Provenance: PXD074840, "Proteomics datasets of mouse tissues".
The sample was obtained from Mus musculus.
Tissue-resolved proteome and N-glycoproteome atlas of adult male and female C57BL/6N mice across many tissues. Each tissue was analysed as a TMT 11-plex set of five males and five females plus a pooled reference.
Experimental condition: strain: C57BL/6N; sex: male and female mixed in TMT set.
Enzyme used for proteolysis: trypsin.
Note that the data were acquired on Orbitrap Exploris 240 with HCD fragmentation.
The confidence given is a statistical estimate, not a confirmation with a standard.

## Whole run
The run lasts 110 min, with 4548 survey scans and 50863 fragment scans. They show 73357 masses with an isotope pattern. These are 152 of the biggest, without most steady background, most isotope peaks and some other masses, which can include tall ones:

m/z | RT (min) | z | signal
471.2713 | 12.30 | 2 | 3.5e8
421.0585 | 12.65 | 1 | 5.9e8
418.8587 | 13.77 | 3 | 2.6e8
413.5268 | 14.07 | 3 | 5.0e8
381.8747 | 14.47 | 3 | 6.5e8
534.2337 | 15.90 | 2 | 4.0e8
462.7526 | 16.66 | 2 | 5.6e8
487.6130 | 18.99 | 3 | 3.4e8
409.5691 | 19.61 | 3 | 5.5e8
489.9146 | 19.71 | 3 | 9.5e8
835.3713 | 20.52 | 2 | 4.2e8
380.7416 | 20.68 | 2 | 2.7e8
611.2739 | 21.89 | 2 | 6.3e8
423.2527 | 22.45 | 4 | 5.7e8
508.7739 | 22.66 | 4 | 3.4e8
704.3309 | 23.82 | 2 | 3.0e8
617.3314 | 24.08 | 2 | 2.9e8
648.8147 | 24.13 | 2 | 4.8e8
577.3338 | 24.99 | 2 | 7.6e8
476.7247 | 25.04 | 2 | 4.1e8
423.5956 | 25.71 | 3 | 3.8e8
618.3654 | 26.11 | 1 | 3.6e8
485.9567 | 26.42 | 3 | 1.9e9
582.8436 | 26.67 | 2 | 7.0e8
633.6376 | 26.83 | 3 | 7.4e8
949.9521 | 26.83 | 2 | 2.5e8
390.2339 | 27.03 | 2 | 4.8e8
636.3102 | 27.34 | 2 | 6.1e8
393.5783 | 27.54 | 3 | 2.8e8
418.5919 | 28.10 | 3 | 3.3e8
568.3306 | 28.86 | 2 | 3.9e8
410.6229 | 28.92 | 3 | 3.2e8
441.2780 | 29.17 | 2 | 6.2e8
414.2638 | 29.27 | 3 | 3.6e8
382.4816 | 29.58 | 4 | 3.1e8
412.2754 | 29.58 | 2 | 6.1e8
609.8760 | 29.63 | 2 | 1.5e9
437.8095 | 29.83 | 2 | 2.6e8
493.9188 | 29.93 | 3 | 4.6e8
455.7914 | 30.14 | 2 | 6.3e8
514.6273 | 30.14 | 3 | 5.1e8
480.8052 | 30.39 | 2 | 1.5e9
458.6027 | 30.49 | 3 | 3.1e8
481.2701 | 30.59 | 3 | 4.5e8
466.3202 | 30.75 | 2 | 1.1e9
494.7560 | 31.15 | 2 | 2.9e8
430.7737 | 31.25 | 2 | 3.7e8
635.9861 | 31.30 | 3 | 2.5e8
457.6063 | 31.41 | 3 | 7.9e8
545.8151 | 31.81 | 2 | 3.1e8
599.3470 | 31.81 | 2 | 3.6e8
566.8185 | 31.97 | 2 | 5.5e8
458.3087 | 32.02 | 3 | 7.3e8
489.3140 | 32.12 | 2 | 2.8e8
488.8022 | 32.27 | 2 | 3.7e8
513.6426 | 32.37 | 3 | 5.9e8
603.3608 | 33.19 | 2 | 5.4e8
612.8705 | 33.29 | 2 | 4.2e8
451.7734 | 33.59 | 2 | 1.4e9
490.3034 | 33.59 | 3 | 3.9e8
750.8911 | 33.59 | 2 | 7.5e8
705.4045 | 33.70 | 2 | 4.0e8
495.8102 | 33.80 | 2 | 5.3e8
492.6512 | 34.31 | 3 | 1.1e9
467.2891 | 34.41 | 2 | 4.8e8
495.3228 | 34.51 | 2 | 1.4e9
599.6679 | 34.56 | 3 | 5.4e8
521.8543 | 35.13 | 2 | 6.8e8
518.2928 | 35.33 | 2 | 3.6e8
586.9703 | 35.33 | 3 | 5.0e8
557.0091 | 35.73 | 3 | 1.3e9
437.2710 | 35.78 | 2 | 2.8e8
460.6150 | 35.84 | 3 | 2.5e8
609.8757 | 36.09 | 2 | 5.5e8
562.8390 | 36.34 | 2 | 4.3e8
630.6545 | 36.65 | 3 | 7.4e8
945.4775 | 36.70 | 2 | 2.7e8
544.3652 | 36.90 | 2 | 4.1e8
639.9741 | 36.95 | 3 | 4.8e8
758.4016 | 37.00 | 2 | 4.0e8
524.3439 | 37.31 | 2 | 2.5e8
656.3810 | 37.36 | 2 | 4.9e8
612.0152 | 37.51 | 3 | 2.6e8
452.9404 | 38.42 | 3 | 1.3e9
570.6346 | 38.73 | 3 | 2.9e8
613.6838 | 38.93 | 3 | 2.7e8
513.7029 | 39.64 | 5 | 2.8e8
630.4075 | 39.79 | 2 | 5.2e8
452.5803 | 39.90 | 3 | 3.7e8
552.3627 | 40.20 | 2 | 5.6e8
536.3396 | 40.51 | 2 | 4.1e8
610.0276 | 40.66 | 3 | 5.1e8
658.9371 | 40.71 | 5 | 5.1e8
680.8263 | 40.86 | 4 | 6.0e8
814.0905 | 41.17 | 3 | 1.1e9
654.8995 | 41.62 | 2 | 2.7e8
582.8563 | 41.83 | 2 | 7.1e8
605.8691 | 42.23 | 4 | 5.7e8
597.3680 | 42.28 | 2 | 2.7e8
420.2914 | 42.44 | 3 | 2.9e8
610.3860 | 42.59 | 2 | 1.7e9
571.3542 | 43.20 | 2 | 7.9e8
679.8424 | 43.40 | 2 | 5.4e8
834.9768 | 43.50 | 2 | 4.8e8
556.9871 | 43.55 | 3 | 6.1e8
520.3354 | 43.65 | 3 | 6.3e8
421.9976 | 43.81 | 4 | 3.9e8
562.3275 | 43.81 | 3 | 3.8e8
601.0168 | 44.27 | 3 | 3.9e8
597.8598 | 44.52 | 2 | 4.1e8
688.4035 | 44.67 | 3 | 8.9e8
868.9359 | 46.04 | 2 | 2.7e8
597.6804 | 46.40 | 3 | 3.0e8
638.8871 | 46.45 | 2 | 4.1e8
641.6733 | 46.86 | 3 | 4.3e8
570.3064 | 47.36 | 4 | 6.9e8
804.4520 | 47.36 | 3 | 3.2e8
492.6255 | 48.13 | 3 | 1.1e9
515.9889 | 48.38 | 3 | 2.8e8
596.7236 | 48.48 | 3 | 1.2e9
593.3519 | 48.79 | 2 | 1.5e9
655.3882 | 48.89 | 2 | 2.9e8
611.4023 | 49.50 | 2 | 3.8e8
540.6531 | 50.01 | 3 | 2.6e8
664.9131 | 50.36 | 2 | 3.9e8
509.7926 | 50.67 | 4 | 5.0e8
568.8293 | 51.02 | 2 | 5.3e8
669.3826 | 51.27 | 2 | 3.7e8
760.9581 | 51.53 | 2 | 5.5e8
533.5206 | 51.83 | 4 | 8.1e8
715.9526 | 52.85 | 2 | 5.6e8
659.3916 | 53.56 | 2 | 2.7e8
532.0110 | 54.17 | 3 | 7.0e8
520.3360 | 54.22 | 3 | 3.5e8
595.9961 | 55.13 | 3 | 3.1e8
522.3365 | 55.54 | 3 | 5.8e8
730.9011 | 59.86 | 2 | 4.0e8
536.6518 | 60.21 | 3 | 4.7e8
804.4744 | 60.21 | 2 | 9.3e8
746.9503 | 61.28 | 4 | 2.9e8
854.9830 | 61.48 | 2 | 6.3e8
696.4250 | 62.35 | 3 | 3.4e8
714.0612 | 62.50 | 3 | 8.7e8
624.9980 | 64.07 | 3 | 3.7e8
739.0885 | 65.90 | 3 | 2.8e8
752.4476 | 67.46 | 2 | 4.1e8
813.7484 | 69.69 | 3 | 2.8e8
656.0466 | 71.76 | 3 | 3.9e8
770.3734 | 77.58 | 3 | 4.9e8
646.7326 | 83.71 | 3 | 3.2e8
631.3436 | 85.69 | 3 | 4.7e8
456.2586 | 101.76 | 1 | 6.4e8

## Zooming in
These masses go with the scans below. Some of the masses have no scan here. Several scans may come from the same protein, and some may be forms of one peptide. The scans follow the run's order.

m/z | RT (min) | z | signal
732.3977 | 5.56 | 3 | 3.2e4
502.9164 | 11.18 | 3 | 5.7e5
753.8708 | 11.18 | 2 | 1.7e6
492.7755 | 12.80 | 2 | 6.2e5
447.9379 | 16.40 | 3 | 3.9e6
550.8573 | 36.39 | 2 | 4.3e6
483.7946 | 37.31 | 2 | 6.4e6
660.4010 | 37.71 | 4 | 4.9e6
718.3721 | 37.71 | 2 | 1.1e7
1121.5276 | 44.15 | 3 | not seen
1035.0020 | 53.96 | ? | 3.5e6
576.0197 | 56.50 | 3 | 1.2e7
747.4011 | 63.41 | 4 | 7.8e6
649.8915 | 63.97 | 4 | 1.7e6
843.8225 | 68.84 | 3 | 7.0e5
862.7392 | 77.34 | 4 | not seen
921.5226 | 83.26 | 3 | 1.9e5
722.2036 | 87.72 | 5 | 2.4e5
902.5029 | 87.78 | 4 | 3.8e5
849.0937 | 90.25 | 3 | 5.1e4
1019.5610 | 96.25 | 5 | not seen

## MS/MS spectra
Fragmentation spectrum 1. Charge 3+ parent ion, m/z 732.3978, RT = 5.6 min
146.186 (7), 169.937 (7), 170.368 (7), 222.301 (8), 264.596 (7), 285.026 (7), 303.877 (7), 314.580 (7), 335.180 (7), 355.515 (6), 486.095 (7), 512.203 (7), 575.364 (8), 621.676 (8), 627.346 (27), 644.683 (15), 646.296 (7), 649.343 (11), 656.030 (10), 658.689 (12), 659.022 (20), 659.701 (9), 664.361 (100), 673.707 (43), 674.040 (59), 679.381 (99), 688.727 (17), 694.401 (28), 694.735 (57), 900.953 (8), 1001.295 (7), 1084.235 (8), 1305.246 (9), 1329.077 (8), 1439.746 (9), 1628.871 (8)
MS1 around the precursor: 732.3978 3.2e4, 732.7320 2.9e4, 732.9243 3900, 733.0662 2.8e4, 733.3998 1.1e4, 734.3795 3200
Explained peaks: none
Ranked matches: unassigned

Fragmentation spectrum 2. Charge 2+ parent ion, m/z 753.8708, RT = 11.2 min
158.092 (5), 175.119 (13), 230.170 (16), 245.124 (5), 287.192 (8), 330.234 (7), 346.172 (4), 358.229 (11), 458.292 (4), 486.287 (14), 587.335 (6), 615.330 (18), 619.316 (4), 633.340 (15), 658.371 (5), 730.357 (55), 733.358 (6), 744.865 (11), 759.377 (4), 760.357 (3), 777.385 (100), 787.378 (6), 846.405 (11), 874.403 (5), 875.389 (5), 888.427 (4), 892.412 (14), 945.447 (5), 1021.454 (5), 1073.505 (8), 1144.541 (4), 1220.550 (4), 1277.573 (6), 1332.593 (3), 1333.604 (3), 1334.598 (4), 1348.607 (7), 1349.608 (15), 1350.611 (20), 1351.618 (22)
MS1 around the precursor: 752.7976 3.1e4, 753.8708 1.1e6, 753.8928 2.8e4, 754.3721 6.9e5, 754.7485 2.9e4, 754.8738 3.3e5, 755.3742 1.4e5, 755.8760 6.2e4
Explained peaks:
175.119 y1
619.316 y6
777.385 y8
892.412 y9
1021.454 y10
1220.550 y12
287.192 b1
358.229 b2
486.287 b3
615.330 b4
730.357 b5
787.378 b6
888.427 b7
945.447 b8
1073.505 b9
1144.541 b10
158.092 y1-NH3
245.124 y2-NH3
346.172 y3-NH3
759.377 y8-H2O
760.357 y8-NH3
874.403 y9-H2O
875.389 y9-NH3
330.234 a2
458.292 a3
587.335 a4
744.865 prec-H2O++
230.170 intact tag
Ranked matches:
  (+229.16)-GAQEN(+0.98)GTGQATSR, probability 99%
Source protein: Hematopoietic progenitor cell antigen CD34 (Cd34, Q64314)

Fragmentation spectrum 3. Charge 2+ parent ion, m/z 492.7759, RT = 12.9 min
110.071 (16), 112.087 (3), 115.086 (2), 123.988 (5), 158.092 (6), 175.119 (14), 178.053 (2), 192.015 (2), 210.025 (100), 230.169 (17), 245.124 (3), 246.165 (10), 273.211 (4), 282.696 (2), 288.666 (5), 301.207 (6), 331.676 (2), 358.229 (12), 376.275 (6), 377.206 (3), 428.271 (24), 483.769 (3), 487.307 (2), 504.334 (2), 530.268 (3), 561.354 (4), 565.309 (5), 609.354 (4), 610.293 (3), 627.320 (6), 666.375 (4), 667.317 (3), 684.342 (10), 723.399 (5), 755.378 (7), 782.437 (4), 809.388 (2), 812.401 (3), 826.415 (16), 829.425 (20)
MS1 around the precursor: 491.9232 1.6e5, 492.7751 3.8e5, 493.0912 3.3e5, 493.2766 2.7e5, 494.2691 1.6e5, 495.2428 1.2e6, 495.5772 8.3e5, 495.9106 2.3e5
Explained peaks:
175.119 y1
530.268 y6
627.320 y7
684.342 y8
301.207 b1
358.229 b2
609.354 b5
666.375 b6
723.399 b7
158.092 y1-NH3
245.124 y2-NH3
610.293 y7-NH3
667.317 y8-NH3
273.211 a1
483.769 prec-H2O++
112.087 imm R-NH3
230.169 intact tag
Ranked matches:
  (+229.16)-AGPPGGGSR, probability 99%
Source protein: Cleavage and polyadenylation specificity factor subunit 6 (Cpsf6, Q6NVF9)

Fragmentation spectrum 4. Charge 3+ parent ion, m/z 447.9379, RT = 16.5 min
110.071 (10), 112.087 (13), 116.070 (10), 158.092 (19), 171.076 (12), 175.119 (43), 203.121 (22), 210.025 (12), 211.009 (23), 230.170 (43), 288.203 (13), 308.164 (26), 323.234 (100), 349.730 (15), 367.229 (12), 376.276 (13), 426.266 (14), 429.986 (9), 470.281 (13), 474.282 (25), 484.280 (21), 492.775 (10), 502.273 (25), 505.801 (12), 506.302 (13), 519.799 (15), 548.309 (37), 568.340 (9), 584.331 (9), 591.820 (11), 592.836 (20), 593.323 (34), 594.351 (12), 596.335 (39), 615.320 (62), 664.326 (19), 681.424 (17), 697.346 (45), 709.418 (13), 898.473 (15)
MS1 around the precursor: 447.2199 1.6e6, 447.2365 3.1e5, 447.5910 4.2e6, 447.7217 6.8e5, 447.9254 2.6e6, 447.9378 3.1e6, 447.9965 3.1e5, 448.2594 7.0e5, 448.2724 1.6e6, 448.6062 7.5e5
Explained peaks:
376.276 y1
323.234 y3++
367.229 b1
697.346 b4
110.071 imm H
112.087 imm R-NH3
230.170 intact tag
Ranked matches:
  (+229.16)-HQSDLRK(+229.16), probability 85%
Source protein: Hematopoietic progenitor cell antigen CD34 (Cd34, Q64314)

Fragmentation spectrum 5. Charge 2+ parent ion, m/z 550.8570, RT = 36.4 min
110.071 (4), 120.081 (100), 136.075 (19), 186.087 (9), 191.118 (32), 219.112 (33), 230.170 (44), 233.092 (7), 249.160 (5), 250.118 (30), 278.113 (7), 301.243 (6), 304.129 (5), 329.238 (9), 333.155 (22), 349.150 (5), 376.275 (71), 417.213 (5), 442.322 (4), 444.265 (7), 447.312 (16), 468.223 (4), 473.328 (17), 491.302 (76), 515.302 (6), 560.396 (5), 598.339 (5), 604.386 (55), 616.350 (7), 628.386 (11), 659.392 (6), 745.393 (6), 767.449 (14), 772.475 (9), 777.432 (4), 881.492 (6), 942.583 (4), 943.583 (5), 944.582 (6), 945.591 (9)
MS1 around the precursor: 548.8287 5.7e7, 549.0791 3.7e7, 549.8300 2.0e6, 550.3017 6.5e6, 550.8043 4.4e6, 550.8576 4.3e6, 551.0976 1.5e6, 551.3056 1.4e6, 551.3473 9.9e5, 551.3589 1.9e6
Explained peaks: none
Ranked matches: no reliable match

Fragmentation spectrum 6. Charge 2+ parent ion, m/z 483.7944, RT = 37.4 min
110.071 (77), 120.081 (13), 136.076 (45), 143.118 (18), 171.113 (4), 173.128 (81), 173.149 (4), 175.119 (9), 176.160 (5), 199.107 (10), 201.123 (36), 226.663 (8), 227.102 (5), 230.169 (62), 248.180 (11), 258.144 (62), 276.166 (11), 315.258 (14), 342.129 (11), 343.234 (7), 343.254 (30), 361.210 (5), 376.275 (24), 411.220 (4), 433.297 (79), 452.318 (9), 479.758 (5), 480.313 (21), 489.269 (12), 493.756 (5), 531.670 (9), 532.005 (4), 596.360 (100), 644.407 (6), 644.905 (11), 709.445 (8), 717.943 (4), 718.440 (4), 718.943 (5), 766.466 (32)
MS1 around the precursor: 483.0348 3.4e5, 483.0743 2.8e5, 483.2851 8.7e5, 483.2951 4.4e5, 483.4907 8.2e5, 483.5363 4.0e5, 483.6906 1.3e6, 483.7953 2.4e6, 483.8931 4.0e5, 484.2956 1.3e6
Explained peaks:
376.275 y1
433.297 y2
596.360 y3
709.445 y4
766.466 y5
201.123 b2
258.144 b3
173.128 a2
143.118 int. LG-CO
171.113 int. LG
136.076 imm Y
230.169 intact tag
Ranked matches:
  SLGLYGK(+229.16), probability 98%
Source protein: Glutathione S-transferase P 1 (Gstp1, P19157) (or a close relative)

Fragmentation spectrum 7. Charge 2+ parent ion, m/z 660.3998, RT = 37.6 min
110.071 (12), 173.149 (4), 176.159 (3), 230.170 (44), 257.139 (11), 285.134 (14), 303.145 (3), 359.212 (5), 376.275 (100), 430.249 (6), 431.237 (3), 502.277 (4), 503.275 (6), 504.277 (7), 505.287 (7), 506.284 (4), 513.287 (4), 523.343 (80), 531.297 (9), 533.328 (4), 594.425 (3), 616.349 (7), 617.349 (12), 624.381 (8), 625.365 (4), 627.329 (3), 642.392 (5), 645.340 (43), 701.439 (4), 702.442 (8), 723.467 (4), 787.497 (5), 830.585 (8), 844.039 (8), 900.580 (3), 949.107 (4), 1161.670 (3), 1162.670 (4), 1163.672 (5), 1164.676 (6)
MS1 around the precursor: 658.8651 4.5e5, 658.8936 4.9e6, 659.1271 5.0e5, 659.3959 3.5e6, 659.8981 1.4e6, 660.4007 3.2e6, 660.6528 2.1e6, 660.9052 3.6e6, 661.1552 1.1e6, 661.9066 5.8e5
Explained peaks: none
Ranked matches: unassigned

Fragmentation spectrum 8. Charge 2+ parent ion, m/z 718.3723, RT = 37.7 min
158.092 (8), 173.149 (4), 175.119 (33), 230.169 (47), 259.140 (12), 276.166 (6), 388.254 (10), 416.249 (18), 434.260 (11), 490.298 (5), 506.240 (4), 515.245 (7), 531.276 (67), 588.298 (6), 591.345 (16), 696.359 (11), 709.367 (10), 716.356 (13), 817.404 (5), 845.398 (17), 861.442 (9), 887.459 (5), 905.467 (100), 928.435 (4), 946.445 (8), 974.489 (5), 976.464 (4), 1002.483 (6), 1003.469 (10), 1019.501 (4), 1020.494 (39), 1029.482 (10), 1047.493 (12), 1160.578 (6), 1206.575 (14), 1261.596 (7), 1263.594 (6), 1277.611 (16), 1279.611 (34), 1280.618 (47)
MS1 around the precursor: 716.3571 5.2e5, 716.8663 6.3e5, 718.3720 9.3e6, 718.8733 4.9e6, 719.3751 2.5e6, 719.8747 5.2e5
Explained peaks:
175.119 y1
276.166 y2
490.298 y4
591.345 y5
905.467 y8
1020.494 y9
416.249 b1
531.276 b2
588.298 b3
716.356 b4
845.398 b5
946.445 b6
1047.493 b7
1160.578 b8
158.092 y1-NH3
259.140 y2-NH3
887.459 y8-H2O
1002.483 y9-H2O
1003.469 y9-NH3
928.435 b6-H2O
1029.482 b7-H2O
388.254 a1
817.404 a5
1019.501 a7
709.367 prec-H2O++
230.169 intact tag
Ranked matches:
  (+229.16)-WN(+0.98)GQETTLTR, probability 99%
Source protein: Fatty acid-binding protein, heart (Fabp3, P11404)

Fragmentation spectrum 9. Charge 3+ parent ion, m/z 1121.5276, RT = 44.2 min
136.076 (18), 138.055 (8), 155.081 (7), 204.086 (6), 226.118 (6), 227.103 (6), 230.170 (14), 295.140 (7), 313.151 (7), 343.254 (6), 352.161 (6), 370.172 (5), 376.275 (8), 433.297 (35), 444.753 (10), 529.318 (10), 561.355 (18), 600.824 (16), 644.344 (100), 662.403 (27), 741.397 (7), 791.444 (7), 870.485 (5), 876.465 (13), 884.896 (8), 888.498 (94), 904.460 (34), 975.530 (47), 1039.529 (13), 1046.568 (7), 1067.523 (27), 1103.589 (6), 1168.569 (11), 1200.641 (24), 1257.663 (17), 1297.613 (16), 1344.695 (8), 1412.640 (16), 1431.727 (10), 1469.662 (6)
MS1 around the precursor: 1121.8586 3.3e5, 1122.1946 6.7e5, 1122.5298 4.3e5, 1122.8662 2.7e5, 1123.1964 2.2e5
Explained peaks:
376.275 y1
433.297 y2
561.355 y3
662.403 y4
791.444 y5
888.498 y6
444.753 y6++
975.530 y7
1046.568 y8
1103.589 y9
1200.641 y10
600.824 y10++
1257.663 y11
1344.695 y12
1431.727 y13
343.254 b1
529.318 b3
644.344 b4
741.397 b5
904.460 b6
1067.523 b7
1168.569 b8
1297.613 b9
1412.640 b10
1469.662 b11
870.485 y6-H2O
876.465 a6
1039.529 a7
155.081 int. GP
226.118 int. PGA
227.103 int. PE
313.151 int. PGAS
136.076 imm Y
230.170 intact tag
Ranked matches:
  (+229.16)-LGEDPYYTEN(+0.98)GGGQGYSSGPGASPETQGK(+229.16), probability 99%
Source protein: Hematopoietic progenitor cell antigen CD34 (Cd34, Q64314)

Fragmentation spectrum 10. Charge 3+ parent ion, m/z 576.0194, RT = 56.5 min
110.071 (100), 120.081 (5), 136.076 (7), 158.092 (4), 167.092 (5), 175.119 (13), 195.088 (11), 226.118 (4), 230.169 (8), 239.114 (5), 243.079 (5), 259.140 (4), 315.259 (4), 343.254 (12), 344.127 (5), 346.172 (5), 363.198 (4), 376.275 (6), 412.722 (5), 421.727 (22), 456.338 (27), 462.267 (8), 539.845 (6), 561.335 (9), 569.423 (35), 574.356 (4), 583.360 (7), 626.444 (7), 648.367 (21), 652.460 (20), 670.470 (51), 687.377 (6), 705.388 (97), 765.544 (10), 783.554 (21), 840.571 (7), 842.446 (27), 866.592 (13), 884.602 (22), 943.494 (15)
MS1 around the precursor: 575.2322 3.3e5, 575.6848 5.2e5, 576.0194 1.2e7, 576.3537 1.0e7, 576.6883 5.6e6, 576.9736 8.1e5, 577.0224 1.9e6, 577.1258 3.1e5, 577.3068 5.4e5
Explained peaks:
175.119 y1
363.198 y3
462.267 y4
561.335 y5
648.367 y6
705.388 y7
842.446 y8
421.727 y8++
943.494 y9
343.254 b1
456.338 b2
569.423 b3
670.470 b4
783.554 b5
884.602 b6
539.845 b8++
583.360 b9++
158.092 y1-NH3
259.140 y2-NH3
346.172 y3-NH3
687.377 y7-H2O
412.722 y8-H2O++
652.460 b4-H2O
765.544 b5-H2O
866.592 b6-H2O
574.356 b9-H2O++
315.259 a1
167.092 int. HG-CO
195.088 int. HG
239.114 int. TH
110.071 imm H
230.169 intact tag
Ranked matches:
  (+229.16)-LILTLTHGSVVSTR, probability 99%
Source protein: Fatty acid-binding protein, heart (Fabp3, P11404)

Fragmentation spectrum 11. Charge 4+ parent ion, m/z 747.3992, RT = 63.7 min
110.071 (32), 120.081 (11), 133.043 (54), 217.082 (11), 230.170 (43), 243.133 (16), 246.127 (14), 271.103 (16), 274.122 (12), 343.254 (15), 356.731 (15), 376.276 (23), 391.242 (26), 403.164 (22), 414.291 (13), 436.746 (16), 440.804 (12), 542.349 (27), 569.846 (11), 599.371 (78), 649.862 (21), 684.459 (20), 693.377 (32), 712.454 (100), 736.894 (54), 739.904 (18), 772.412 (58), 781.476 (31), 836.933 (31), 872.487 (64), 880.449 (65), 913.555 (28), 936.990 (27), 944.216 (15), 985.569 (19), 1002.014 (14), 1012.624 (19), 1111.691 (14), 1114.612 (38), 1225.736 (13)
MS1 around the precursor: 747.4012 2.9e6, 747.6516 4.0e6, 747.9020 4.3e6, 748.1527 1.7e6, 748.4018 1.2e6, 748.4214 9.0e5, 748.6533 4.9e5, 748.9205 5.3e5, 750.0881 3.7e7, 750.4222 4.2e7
Explained peaks:
376.276 y1
440.804 y3++
569.846 y5++
649.862 y6++
693.377 y7++
736.894 y8++
772.412 y9++
836.933 y10++
880.449 y11++
936.990 y12++
343.254 b1
414.291 b2
542.349 b3
599.371 b4
712.454 b5
872.487 b6
985.569 b7
1114.612 b8
684.459 a5
217.082 int. SE
243.133 int. LE
246.127 int. IC(+57.02)-CO
274.122 int. IC(+57.02)
403.164 int. C(+57.02)LE
120.081 imm F
133.043 imm C(cam)
230.170 intact tag
Ranked matches:
  (+229.16)-LAQGIC(+57.02)LELSEASSC(+57.02)EEFK(+229.16)K(+229.16), probability 99%
Source protein: Hematopoietic progenitor cell antigen CD34 (Cd34, Q64314)

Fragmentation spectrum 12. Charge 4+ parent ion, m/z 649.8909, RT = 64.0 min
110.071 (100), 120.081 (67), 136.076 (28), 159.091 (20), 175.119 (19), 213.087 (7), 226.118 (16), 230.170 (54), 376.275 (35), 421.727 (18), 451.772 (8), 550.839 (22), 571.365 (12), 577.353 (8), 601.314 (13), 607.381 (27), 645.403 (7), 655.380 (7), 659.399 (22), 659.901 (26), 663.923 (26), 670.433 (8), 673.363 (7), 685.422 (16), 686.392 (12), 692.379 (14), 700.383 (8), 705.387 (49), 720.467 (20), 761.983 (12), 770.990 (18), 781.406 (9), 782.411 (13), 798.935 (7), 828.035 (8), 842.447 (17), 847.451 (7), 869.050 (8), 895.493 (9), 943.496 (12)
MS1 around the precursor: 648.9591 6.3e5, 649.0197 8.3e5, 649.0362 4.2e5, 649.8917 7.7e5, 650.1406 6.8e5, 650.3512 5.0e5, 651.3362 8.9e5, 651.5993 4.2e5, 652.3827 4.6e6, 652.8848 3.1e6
Relative to scan 10, the neutral mass is about 870.50 Da heavier. The peaks in common include that scan's y1, y7, y8, y8++ and y9.
Explained peaks:
175.119 y1
705.387 y7
842.447 y8
421.727 y8++
943.496 y9
571.365 b3
686.392 b4
550.839 b6++
607.381 b7++
663.923 b8++
720.467 b9++
770.990 b10++
761.983 b10-H2O++
869.050 b12-H2O++
110.071 imm H
230.170 intact tag
Ranked matches:
  (+229.16)-ELVDGK(+229.16)LILTLTHGSVVSTR, probability 99%
Source protein: Fatty acid-binding protein, heart (Fabp3, P11404)

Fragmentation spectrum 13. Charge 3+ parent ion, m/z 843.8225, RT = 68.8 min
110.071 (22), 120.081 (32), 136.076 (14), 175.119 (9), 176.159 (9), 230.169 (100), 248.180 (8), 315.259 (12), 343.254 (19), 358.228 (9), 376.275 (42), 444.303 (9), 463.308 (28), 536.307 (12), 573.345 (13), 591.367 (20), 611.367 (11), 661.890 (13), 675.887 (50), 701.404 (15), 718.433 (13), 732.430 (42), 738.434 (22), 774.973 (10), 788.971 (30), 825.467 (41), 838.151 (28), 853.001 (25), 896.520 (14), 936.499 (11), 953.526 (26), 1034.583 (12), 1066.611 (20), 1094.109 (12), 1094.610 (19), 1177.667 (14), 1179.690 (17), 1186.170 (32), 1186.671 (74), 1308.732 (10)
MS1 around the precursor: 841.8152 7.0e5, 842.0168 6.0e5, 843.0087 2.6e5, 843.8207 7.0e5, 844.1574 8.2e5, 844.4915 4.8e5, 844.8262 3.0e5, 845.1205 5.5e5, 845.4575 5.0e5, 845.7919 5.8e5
Explained peaks:
376.275 y1
463.308 y2
591.367 y3
738.434 y4
825.467 y5
953.526 y6
1066.611 y7
1179.690 y8
1308.732 y9
1094.109 y14++
343.254 b1
444.303 b2
573.345 b3
701.404 b4
611.367 b6++
675.887 b7++
732.430 b8++
788.971 b9++
853.001 b10++
896.520 b11++
936.499 y6-NH3
1034.583 y13-H2O++
315.259 a1
838.151 prec-NH3+++
120.081 imm F
136.076 imm Y
230.169 intact tag
1094.610 y14++ isotope
Ranked matches:
  (+229.16)-LTEQYK(+229.16)ELLQSFQSK(+229.16), probability 99%
Source protein: Clusterin (Clu, Q06890)

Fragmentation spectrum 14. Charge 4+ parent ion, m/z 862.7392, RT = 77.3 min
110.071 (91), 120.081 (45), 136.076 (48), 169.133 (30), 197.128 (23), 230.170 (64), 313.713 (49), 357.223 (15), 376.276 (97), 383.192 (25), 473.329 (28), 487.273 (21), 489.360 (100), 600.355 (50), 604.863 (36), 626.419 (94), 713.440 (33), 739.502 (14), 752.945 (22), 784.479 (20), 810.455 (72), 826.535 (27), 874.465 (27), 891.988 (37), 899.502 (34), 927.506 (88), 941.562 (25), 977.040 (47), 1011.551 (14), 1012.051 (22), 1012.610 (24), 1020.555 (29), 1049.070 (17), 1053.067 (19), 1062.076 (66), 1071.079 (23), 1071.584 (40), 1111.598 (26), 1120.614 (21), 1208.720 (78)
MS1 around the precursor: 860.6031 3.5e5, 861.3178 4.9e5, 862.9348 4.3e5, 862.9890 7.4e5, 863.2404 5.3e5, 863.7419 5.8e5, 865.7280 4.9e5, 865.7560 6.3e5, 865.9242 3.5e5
Explained peaks:
376.276 y1
489.360 y2
626.419 y3
313.713 y3++
739.502 y4
826.535 y5
941.562 y6
1208.720 y9
604.863 y9++
487.273 b3
600.355 b4
713.440 b5
784.479 b6
899.502 b7
752.945 b10++
810.455 b11++
891.988 b12++
927.506 b13++
977.040 b14++
1020.555 b15++
1071.079 b16++
1120.614 b17++
1011.551 b15-H2O++
1012.051 b15-NH3++
1062.076 b16-H2O++
169.133 int. VP-CO
197.128 int. VP
383.192 int. PVAD
110.071 imm H
120.081 imm F
136.076 imm Y
230.170 intact tag
1071.584 b16++ isotope
Ranked matches:
  (+229.16)-GAEILADTFK(+229.16)DYAVSTVPVADSLHLK(+229.16), probability 99%
Source protein: N(G),N(G)-dimethylarginine dimethylaminohydrolase 1 (Ddah1, Q9CWS0)

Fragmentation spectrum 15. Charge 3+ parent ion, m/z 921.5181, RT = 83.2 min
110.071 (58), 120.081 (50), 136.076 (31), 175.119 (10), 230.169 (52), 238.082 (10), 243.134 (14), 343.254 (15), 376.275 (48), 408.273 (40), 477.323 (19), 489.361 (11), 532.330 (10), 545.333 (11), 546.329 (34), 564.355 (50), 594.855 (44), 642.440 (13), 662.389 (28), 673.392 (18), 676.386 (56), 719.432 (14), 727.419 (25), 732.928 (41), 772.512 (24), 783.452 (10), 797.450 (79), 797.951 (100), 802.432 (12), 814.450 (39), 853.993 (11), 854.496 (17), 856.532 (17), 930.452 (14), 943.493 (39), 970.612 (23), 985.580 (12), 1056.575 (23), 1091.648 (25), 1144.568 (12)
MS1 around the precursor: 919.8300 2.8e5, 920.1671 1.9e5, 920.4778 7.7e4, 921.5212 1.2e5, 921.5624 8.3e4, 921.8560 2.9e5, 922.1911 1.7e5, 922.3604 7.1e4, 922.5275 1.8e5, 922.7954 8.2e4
Explained peaks:
376.275 y1
477.323 y2
564.355 y3
727.419 y4
814.450 y5
943.493 y6
1056.575 y7
343.254 b1
408.273 b3++
1091.648 b5
546.329 b5++
594.855 b6++
676.386 b7++
732.928 b8++
797.450 b9++
853.993 b10++
243.134 int. LE
120.081 imm F
136.076 imm Y
230.169 intact tag
797.951 b9++ isotope
854.496 b10++ isotope
Ranked matches:
  (+229.16)-LK(+229.16)DFEPYLEILESYSTK(+229.16), probability 99%
Source protein: Sphingosine-1-phosphate lyase 1 (Sgpl1, Q8R0X7)

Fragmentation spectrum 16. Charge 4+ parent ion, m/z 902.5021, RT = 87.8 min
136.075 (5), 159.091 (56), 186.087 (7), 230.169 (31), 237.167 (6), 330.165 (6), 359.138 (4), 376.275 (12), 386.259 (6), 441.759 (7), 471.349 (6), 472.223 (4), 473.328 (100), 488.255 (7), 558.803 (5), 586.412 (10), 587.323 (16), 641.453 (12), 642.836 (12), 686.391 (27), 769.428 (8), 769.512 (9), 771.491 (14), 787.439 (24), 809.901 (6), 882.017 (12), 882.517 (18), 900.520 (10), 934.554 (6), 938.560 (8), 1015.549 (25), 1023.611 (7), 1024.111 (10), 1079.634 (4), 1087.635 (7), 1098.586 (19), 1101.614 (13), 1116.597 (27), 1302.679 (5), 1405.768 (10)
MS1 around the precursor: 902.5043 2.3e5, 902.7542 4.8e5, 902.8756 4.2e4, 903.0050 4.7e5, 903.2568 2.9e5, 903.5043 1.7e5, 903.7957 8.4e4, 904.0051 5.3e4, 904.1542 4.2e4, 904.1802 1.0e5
Explained peaks:
376.275 y1
473.328 y2
237.167 y2++
586.412 y3
771.491 y5
934.554 y6
1405.768 y10
882.017 y11++
938.560 y12++
1023.611 y14++
1087.635 y15++
488.255 b2
587.323 b3
686.391 b4
787.439 b5
900.520 b6
1015.549 b7
1116.597 b8
1302.679 b9
1101.614 b15++
769.428 b5-H2O
882.517 b6-H2O
1098.586 b8-H2O
186.087 int. QG
330.165 int. TID
359.138 int. PTC(+57.02)
471.349 int. LK(+229.16)
472.223 int. PTC(+57.02)L
641.453 int. GLLK(+229.16)
136.075 imm Y
159.091 imm W
230.169 intact tag
1024.111 y14++ isotope
Ranked matches:
  (+229.16)-EEVVTIDTWMQGLLK(+229.16)PTC(+57.02)LYGQLPK(+229.16), probability 99%
Source protein: Glutathione S-transferase P 1 (Gstp1, P19157) (or a close relative)

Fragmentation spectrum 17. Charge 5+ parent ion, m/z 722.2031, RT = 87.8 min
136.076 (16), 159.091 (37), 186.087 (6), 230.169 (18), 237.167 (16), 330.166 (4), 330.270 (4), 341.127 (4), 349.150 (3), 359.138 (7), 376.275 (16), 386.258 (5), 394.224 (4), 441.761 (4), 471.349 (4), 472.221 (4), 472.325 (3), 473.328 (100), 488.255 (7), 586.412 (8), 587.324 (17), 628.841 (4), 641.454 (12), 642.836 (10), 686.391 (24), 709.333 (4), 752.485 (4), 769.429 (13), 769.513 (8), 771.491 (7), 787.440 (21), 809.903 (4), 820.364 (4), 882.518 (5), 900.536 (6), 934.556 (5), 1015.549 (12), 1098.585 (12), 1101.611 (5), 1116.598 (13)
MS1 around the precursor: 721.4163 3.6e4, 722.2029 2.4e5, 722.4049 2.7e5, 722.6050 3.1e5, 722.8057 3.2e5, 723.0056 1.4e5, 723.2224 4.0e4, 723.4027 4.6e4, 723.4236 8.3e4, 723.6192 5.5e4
The same neutral mass as scan 16, in a different charge state and at about the same time. The peaks in common include that scan's b8, b15++, y1, y2, y2++, y3, y5 and y6.
Explained peaks:
376.275 y1
473.328 y2
237.167 y2++
586.412 y3
771.491 y5
934.556 y6
488.255 b2
587.324 b3
686.391 b4
787.440 b5
1015.549 b7
1116.598 b8
1101.611 b15++
769.429 b5-H2O
882.518 b6-H2O
1098.585 b8-H2O
186.087 int. QG
330.166 int. TID
341.127 int. PTC(+57.02)-H2O
349.150 int. YGQ
359.138 int. PTC(+57.02)
471.349 int. LK(+229.16)
472.221 int. PTC(+57.02)L
641.454 int. GLLK(+229.16)
136.076 imm Y
159.091 imm W
230.169 intact tag
Ranked matches:
  (+229.16)-EEVVTIDTWMQGLLK(+229.16)PTC(+57.02)LYGQLPK(+229.16), probability 99%
Source protein: Glutathione S-transferase P 1 (Gstp1, P19157) (or a close relative)

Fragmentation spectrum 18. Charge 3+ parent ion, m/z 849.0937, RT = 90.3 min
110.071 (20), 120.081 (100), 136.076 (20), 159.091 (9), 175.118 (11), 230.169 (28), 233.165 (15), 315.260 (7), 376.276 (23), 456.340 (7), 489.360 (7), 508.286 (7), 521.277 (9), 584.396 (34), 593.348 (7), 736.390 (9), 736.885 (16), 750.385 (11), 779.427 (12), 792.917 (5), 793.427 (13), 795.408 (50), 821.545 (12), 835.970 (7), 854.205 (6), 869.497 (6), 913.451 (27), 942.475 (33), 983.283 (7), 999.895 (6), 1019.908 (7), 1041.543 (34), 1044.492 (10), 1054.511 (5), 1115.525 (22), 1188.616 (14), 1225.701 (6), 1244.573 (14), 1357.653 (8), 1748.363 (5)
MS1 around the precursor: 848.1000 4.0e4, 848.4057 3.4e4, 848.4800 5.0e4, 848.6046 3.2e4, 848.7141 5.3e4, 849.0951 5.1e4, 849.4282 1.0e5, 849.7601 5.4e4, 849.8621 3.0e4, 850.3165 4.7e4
Explained peaks:
175.118 y1
508.286 y4
750.385 y6
913.451 y7
1044.492 y8
1115.525 y9
1244.573 y10
1357.653 y11
593.348 b3
795.408 b5
942.475 b6
1041.543 b7
1188.616 b8
120.081 imm F
136.076 imm Y
230.169 intact tag
Ranked matches:
  (+229.16)-SIYSDFVFLEAMYNQGYIR, probability 99%
Source protein: NADH dehydrogenase [ubiquinone] 1 alpha subcomplex subunit 10, mitochondrial (Ndufa10, Q99LC3)

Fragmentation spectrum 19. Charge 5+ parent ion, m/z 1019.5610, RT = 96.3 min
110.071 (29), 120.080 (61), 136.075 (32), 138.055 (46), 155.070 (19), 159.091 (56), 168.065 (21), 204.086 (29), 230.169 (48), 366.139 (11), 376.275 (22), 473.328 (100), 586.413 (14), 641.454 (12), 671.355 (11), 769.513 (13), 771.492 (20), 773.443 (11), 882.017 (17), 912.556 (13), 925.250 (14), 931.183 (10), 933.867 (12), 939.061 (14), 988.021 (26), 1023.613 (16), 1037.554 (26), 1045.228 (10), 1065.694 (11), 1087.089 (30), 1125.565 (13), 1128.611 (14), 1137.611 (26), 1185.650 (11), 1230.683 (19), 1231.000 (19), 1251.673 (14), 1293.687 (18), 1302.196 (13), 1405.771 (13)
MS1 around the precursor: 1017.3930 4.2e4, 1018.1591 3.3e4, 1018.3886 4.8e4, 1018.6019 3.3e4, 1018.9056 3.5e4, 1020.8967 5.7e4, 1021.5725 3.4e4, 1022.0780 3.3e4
Relative to scan 16, the neutral mass is about 1486.79 Da heavier. The peaks in common include that scan's y1, y2, y3, y5, y10, y11++ and y14++.
Explained peaks:
376.275 y1
473.328 y2
586.413 y3
771.492 y5
1405.771 y10
882.017 y11++
1023.613 y14++
773.443 b5
988.021 b13++
1037.554 b14++
1087.089 b15++
1137.611 b16++
1251.673 b18++
1302.196 b19++
1128.611 b16-H2O++
1185.650 b17-NH3++
1293.687 b19-NH3++
641.454 int. GLLK(+229.16)
136.075 imm Y
159.091 imm W
230.169 intact tag
Ranked matches:
  (+229.16)-MLLADQGQSWK(+229.16)EEVVTIDTWMQGLLK(+229.16)PTC(+57.02)LYGQLPK(+229.16), probability 90%
Source protein: Glutathione S-transferase P 1 (Gstp1, P19157) (or a close relative)

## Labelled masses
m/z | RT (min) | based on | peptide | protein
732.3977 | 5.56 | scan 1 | unknown | -
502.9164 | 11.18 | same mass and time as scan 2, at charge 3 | (+229.16)-GAQEN(+0.98)GTGQATSR | Cd34
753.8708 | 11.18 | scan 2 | (+229.16)-GAQEN(+0.98)GTGQATSR | Cd34
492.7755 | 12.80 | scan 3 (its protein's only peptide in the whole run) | (+229.16)-AGPPGGGSR | Cpsf6 (rests on one peptide)
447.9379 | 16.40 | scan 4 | (+229.16)-HQSDLRK(+229.16) | Cd34
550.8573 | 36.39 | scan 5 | unknown | -
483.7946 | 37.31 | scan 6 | SLGLYGK(+229.16) | Gstp1 (or a close relative)
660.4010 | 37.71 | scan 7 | unknown | -
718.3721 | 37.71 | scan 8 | (+229.16)-WN(+0.98)GQETTLTR | Fabp3
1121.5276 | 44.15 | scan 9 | (+229.16)-LGEDPYYTEN(+0.98)GGGQGYSSGPGASPETQGK(+229.16) | Cd34
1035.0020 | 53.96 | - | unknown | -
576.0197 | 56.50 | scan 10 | (+229.16)-LILTLTHGSVVSTR | Fabp3
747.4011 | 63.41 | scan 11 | (+229.16)-LAQGIC(+57.02)LELSEASSC(+57.02)EEFK(+229.16)K(+229.16) | Cd34
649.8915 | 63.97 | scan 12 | (+229.16)-ELVDGK(+229.16)LILTLTHGSVVSTR | Fabp3
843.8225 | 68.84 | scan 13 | (+229.16)-LTEQYK(+229.16)ELLQSFQSK(+229.16) | Clu
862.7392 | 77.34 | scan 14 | (+229.16)-GAEILADTFK(+229.16)DYAVSTVPVADSLHLK(+229.16) | Ddah1
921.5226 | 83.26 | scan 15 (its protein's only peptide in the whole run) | (+229.16)-LK(+229.16)DFEPYLEILESYSTK(+229.16) | Sgpl1 (rests on one peptide)
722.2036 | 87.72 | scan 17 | (+229.16)-EEVVTIDTWMQGLLK(+229.16)PTC(+57.02)LYGQLPK(+229.16) | Gstp1 (or a close relative)
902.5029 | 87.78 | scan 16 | (+229.16)-EEVVTIDTWMQGLLK(+229.16)PTC(+57.02)LYGQLPK(+229.16) | Gstp1 (or a close relative)
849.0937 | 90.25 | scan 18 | (+229.16)-SIYSDFVFLEAMYNQGYIR | Ndufa10
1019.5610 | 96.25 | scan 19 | (+229.16)-MLLADQGQSWK(+229.16)EEVVTIDTWMQGLLK(+229.16)PTC(+57.02)LYGQLPK(+229.16) | Gstp1 (or a close relative)

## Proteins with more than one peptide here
- Scans 2, 4, 9 and 11: 4 peptides of Hematopoietic progenitor cell antigen CD34 (Cd34, Q64314). These scans cover residues 182-201, 260-266, 321-349 and 355-367 of its 382 residues.
- Scans 6, 16, 17 and 19: 3 peptides of Glutathione S-transferase P 1 (Gstp1, P19157). These scans cover residues 20-55 and 76-82 of its 210 residues. Each could also come from a close relative.
- Scans 8, 10 and 12: 3 peptides of Fatty acid-binding protein, heart (Fabp3, P11404). These scans cover residues 98-127 of its 133 residues.